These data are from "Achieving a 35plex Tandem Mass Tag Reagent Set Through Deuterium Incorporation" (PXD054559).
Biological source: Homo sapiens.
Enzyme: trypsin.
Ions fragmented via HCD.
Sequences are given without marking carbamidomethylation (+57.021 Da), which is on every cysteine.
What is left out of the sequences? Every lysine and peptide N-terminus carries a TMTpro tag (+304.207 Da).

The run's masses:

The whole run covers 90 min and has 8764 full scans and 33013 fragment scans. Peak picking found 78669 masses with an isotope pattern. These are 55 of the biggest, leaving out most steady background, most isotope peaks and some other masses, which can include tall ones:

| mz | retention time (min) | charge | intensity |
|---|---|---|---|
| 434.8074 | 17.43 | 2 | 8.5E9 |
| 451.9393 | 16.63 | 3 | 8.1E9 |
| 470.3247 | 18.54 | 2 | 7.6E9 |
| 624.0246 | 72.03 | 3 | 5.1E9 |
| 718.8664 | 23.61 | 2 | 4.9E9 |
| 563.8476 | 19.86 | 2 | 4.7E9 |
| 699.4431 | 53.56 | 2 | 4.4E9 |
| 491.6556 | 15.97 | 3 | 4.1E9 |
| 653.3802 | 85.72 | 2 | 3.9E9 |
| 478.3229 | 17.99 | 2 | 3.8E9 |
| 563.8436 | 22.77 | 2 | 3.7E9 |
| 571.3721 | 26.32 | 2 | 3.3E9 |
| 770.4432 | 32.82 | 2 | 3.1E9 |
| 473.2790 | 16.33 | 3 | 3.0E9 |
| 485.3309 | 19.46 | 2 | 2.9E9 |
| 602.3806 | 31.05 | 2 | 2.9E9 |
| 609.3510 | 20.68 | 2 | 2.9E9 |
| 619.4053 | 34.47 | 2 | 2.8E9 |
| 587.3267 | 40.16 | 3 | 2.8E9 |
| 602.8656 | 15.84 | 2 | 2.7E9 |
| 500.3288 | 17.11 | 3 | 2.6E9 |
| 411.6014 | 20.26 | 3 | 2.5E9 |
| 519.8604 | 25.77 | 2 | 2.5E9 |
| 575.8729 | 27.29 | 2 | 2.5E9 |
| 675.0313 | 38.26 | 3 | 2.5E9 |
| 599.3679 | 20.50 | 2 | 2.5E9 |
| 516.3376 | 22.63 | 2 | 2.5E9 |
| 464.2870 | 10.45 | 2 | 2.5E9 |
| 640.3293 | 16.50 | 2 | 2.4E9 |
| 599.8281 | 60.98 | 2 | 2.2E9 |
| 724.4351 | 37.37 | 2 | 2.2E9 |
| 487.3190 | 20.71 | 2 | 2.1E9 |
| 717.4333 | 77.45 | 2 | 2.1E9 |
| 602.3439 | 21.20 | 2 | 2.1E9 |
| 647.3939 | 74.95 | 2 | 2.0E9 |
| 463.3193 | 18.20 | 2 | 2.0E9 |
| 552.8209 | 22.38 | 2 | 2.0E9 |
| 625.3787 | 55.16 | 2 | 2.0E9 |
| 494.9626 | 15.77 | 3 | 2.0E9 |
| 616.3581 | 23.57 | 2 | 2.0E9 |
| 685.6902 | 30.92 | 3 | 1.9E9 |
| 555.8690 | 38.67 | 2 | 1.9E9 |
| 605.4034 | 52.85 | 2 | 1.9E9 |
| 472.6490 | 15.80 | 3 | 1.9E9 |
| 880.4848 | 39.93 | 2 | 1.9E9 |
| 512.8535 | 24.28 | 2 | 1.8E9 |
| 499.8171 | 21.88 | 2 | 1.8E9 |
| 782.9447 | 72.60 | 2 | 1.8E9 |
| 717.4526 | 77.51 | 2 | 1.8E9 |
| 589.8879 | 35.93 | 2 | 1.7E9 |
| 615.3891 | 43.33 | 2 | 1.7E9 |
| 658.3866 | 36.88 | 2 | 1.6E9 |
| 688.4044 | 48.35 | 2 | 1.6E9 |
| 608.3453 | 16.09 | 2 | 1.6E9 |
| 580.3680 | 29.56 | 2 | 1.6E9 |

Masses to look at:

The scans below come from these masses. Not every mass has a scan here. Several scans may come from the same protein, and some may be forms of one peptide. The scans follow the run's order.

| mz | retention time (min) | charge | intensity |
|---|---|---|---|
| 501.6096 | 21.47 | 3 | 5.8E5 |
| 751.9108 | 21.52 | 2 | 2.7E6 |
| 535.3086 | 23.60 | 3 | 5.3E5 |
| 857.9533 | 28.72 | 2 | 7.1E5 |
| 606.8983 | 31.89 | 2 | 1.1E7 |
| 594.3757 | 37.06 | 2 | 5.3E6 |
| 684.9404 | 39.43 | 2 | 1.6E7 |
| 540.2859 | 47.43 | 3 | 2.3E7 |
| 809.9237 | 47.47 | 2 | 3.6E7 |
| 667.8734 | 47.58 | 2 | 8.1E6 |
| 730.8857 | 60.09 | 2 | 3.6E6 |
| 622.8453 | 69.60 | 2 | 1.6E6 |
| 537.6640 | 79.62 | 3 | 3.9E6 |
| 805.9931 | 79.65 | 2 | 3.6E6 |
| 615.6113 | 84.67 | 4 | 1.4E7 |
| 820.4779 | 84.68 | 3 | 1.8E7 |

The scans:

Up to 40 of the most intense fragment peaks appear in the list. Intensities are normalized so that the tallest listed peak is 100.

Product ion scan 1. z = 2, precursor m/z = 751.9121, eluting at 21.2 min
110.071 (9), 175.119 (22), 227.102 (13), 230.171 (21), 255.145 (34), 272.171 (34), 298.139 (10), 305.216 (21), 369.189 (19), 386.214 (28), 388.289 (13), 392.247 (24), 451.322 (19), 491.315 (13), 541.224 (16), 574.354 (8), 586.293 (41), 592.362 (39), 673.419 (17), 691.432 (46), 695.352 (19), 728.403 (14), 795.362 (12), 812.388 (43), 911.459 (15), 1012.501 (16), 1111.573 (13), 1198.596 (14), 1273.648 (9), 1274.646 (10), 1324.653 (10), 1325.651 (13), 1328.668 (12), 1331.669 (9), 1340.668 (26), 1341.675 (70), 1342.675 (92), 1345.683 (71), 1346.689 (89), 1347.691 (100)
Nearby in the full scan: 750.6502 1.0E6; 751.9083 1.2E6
What it could be:
1. SVTVPEAENPR (prob. 99%)
Fragment annotation: 175.119 is y1; 272.171 is y2; 386.214 is y3; 586.293 is y5; 812.388 is y7; 911.459 is y8; 1012.501 is y9; 1111.573 is y10; 392.247 is b1; 491.315 is b2; 592.362 is b3; 691.432 is b4; 255.145 is y2-NH3; 369.189 is y3-NH3; 795.362 is y7-NH3; 574.354 is b3-H2O; 673.419 is b4-H2O; 298.139 is internal-PEA; 541.224 is internal-PEAEN; 305.216 is whole tag

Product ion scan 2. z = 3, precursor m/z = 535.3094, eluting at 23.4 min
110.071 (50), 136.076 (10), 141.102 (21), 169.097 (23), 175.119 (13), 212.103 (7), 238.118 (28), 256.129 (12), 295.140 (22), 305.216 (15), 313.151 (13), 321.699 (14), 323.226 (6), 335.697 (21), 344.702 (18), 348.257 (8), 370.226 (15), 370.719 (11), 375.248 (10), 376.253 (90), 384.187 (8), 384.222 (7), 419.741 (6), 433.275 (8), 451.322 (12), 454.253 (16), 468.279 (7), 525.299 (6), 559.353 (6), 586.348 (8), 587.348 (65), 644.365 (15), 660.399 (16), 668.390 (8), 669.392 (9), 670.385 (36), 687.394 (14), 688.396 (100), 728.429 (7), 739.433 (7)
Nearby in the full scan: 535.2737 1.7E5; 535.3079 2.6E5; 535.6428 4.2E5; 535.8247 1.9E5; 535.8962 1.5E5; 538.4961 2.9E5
What it could be:
1. YLSAHNYK (prob. 90%)
Fragment annotation: 451.322 is y1; 728.429 is y3; 468.279 is b1; 668.390 is b3; 739.433 is b4; 110.071 is imm(H); 136.076 is imm(Y); 305.216 is whole tag

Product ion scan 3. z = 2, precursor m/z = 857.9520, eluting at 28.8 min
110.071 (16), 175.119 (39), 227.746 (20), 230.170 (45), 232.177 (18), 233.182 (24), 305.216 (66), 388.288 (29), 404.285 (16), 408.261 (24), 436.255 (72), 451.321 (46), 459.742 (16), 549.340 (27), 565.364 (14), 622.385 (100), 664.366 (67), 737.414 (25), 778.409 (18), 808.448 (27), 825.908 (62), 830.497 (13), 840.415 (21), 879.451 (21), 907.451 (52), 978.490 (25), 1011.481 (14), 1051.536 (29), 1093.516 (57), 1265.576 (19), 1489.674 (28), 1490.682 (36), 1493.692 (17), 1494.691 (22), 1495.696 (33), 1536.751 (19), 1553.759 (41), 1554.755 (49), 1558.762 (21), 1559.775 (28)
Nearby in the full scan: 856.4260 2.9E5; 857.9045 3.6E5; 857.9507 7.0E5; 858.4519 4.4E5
What it could be:
1. MLDNEADGNK (prob. 99%)
Fragment annotation: 451.321 is y1; 565.364 is y2; 622.385 is y3; 737.414 is y4; 808.448 is y5; 1051.536 is y7; 436.255 is b1; 549.340 is b2; 664.366 is b3; 778.409 is b4; 907.451 is b5; 978.490 is b6; 1093.516 is b7; 408.261 is a1; 305.216 is whole tag

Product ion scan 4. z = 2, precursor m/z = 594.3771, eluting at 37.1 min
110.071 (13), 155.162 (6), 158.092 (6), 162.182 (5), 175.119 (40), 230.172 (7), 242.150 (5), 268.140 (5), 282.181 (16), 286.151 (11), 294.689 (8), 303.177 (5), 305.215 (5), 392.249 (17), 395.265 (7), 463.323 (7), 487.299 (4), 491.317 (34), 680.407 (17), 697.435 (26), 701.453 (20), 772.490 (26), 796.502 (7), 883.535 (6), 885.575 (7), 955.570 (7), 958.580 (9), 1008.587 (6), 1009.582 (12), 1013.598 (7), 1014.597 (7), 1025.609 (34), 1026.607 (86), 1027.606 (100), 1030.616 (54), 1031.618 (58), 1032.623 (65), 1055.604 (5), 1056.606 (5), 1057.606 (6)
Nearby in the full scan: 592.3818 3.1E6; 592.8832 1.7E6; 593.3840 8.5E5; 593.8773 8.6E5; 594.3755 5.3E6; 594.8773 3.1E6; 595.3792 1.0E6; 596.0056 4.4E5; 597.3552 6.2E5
What it could be:
1. SVPLALQR (prob. 99%)
Fragment annotation: 175.119 is y1; 303.177 is y2; 487.299 is y4; 697.435 is y6; 796.502 is y7; 392.249 is b1; 491.317 is b2; 701.453 is b4; 772.490 is b5; 885.575 is b6; 158.092 is y1-NH3; 286.151 is y2-NH3; 680.407 is y6-NH3; 463.323 is a2; 282.181 is internal-PLA; 395.265 is internal-PLAL; 305.215 is whole tag

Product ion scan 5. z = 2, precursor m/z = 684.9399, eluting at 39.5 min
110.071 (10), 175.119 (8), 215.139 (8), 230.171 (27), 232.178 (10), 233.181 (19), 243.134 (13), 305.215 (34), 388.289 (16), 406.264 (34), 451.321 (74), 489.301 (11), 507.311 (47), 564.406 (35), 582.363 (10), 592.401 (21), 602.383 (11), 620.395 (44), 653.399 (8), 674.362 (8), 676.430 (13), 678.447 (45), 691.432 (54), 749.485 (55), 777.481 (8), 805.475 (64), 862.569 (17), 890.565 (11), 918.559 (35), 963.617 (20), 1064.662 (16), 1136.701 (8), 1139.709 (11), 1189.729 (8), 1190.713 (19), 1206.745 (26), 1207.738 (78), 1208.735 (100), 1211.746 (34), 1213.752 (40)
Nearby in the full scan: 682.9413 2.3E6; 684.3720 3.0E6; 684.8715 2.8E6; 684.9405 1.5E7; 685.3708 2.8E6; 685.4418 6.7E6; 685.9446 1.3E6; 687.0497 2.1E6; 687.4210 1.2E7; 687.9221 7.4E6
What it could be:
1. TTIANLK (prob. 99%)
Fragment annotation: 451.321 is y1; 564.406 is y2; 678.447 is y3; 749.485 is y4; 862.569 is y5; 963.617 is y6; 406.264 is b1; 507.311 is b2; 620.395 is b3; 691.432 is b4; 805.475 is b5; 918.559 is b6; 489.301 is b2-H2O; 602.383 is b3-H2O; 592.401 is a3; 777.481 is a5; 890.565 is a6; 676.430 is precursor-NH3++; 215.139 is internal-TI; 305.215 is whole tag

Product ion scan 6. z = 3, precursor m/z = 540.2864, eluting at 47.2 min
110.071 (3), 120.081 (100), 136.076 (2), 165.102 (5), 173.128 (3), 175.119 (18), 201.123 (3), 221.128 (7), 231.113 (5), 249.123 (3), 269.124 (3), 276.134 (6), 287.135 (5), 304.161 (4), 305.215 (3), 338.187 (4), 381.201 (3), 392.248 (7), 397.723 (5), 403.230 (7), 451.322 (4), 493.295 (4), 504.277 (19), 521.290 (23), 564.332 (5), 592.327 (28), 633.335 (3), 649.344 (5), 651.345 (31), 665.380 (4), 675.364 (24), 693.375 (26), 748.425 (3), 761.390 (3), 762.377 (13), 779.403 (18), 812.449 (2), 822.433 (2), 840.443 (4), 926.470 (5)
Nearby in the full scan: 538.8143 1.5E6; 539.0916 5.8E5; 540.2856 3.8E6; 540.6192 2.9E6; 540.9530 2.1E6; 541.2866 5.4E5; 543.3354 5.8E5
What it could be:
1. SEATFQFTVER (prob. 99%)
Fragment annotation: 175.119 is y1; 304.161 is y2; 403.230 is y3; 504.277 is y4; 651.345 is y5; 779.403 is y6; 926.470 is y7; 392.248 is b1; 521.290 is b2; 592.327 is b3; 693.375 is b4; 840.443 is b5; 287.135 is y2-NH3; 633.335 is y5-H2O; 761.390 is y6-H2O; 762.377 is y6-NH3; 381.201 is y6-H2O++; 675.364 is b4-H2O; 822.433 is b5-H2O; 493.295 is a2; 564.332 is a3; 665.380 is a4; 812.449 is a5; 173.128 is internal-TV-CO; 201.123 is internal-TV; 221.128 is internal-TF-CO; 231.113 is internal-TF-H2O; 249.123 is internal-TF; 276.134 is internal-FQ; 120.081 is imm(F); 305.215 is whole tag

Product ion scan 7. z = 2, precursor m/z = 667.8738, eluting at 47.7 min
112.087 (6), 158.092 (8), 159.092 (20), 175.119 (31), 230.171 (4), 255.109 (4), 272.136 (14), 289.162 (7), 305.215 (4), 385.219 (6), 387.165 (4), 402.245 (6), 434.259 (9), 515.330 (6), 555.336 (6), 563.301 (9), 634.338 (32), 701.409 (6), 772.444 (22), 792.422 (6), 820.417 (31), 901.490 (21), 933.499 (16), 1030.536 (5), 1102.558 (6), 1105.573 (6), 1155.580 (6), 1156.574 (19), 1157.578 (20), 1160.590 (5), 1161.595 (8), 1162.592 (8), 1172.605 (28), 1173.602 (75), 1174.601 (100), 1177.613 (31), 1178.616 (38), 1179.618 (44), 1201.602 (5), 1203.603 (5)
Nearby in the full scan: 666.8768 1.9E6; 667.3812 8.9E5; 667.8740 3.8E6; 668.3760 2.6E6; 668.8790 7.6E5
What it could be:
1. EEAWLLNR (prob. 99%)
Fragment annotation: 175.119 is y1; 289.162 is y2; 402.245 is y3; 515.330 is y4; 701.409 is y5; 772.444 is y6; 901.490 is y7; 434.259 is b1; 563.301 is b2; 634.338 is b3; 820.417 is b4; 933.499 is b5; 158.092 is y1-NH3; 272.136 is y2-NH3; 385.219 is y3-NH3; 792.422 is a4; 387.165 is internal-EAW; 112.087 is imm(R-NH3); 159.092 is imm(W); 305.215 is whole tag

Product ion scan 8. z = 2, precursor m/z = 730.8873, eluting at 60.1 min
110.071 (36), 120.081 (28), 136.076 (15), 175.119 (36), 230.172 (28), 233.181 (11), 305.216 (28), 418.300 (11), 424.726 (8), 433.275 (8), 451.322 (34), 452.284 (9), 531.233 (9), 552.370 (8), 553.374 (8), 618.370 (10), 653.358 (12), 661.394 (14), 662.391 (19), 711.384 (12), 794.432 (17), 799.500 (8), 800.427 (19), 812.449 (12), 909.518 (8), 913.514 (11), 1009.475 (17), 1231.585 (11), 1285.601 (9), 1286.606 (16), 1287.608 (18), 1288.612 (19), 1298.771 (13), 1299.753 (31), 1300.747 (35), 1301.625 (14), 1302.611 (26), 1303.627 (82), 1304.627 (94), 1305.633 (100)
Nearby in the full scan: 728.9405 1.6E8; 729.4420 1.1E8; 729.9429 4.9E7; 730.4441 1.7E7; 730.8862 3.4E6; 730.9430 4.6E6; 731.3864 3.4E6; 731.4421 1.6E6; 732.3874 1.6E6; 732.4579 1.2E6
What it could be:
1. FGGSFLNCVR (prob. 99%)
Fragment annotation: 175.119 is y1; 452.284 is b1; 653.358 is b4; 800.427 is b5; 913.514 is b6; 531.233 is y4-NH3; 120.081 is imm(F); 305.216 is whole tag

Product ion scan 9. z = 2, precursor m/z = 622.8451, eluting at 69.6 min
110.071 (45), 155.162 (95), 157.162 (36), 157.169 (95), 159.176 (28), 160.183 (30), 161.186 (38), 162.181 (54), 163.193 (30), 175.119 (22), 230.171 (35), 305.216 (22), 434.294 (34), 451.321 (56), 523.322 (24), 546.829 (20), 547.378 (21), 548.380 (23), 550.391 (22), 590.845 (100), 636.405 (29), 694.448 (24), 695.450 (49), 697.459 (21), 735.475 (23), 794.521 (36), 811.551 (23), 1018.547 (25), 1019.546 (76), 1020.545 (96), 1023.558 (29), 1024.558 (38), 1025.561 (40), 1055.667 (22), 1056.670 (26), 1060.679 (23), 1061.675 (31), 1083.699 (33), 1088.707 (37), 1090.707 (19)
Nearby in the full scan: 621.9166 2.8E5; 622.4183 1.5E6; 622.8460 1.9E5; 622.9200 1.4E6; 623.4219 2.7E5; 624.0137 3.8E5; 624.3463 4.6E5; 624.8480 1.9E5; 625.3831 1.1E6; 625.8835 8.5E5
What it could be:
1. FAIVMM[Oxidation]GR (prob. 45%)
2. FAIVM[Oxidation]MGR (prob. 45%)
Fragment annotation, assuming the first: 175.119 is y1; 523.322 is b2; 636.405 is b3; 735.475 is b4; 590.845 is precursor-CH4SO++; 305.216 is whole tag

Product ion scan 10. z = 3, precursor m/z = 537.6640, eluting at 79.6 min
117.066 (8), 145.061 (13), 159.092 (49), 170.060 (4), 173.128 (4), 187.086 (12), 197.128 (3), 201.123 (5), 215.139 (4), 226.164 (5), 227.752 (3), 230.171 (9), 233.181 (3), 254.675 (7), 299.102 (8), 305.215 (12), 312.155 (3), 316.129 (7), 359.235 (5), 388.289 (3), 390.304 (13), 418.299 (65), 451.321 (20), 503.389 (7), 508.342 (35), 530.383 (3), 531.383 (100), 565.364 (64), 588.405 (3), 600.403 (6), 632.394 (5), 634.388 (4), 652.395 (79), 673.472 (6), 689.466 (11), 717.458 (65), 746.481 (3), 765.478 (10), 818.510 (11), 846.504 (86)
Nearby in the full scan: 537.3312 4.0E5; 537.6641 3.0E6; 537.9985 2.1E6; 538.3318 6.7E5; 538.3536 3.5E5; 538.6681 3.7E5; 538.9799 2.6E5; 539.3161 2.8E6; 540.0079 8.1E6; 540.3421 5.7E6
What it could be:
1. LIWEISGGK (prob. 99%)
Fragment annotation: 451.321 is y1; 226.164 is y1++; 508.342 is y2; 254.675 is y2++; 565.364 is y3; 652.395 is y4; 765.478 is y5; 418.299 is b1; 531.383 is b2; 717.458 is b3; 846.504 is b4; 634.388 is y4-H2O; 390.304 is a1; 503.389 is a2; 689.466 is a3; 818.510 is a4; 117.066 is internal-SG-CO; 145.061 is internal-SG; 173.128 is internal-IS-CO; 201.123 is internal-IS; 316.129 is internal-WE; 159.092 is imm(W); 305.215 is whole tag

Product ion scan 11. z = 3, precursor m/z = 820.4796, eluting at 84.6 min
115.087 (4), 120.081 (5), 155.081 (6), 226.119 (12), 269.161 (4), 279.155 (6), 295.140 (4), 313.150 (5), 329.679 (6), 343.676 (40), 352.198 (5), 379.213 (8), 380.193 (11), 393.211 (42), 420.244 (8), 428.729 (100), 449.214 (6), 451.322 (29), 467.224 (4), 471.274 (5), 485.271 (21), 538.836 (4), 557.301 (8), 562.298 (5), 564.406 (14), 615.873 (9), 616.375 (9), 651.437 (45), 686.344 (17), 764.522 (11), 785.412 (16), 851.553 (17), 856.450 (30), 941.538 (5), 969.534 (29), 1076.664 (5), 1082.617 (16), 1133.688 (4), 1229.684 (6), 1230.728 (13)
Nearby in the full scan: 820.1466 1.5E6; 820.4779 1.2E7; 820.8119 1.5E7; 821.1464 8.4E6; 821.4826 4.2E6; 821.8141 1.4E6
What it could be:
1. DHEVALIFPGPQSISIK (prob. 99%)
Fragment annotation: 451.322 is y1; 564.406 is y2; 651.437 is y3; 764.522 is y4; 851.553 is y5; 1076.664 is y7; 538.836 is y7++; 1133.688 is y8; 615.873 is y9++; 420.244 is b1; 557.301 is b2; 279.155 is b2++; 686.344 is b3; 343.676 is b3++; 785.412 is b4; 393.211 is b4++; 856.450 is b5; 428.729 is b5++; 969.534 is b6; 485.271 is b6++; 1082.617 is b7; 1229.684 is b8; 941.538 is a6; 155.081 is internal-PG; 226.119 is internal-PQ; 295.140 is internal-PQS-H2O; 313.150 is internal-PQS; 380.193 is internal-PGPQ; 467.224 is internal-PGPQS; 120.081 is imm(F); 616.375 is y9++ iso1

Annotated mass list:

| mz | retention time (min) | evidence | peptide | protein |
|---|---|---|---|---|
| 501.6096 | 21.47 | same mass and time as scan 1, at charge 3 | SVTVPEAENPR | ZC3H11A (or a close relative) |
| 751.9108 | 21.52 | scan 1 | SVTVPEAENPR | ZC3H11A (or a close relative) |
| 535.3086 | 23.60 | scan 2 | YLSAHNYK | TMEM63B |
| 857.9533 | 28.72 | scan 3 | MLDNEADGNK | USP7 |
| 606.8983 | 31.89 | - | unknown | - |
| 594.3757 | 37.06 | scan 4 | SVPLALQR | USP7 |
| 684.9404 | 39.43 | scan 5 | TTIANLK | TMEM63B |
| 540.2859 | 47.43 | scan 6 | SEATFQFTVER | USP7 |
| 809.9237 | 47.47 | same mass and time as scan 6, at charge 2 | SEATFQFTVER | USP7 |
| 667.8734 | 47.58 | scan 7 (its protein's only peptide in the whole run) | EEAWLLNR | CEP131 (rests on one peptide) |
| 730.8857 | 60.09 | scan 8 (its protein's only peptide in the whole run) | FGGSFLNCVR | QNG1 (rests on one peptide) |
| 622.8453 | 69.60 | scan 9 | FAIVMM[Oxidation]GR (site uncertain) | USP7 |
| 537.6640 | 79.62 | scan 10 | LIWEISGGK | ZC3H11A |
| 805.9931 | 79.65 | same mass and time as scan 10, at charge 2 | LIWEISGGK | ZC3H11A |
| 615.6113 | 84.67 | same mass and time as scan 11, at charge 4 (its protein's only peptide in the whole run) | DHEVALIFPGPQSISIK | DTWD1 (rests on one peptide) |
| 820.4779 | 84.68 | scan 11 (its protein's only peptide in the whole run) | DHEVALIFPGPQSISIK | DTWD1 (rests on one peptide) |

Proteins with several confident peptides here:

- Scans 1 and 10: 2 peptides of Zinc finger CCCH domain-containing protein 11A (ZC3H11A, O75152). These scans cover residues 713-723 and 776-784 of its 810 residues. 1 of the peptides could also come from a close relative.
- Scans 2 and 5: 2 peptides of Mechanosensitive cation channel TMEM63B (TMEM63B, Q5T3F8). These scans cover residues 193-199 and 735-742 of its 832 residues.
- Scans 3, 4, 6 and 9: 4 peptides of Ubiquitin carboxyl-terminal hydrolase 7 (USP7, Q93009). These scans cover residues 67-77, 255-262, 637-646 and 1040-1047 of its 1102 residues.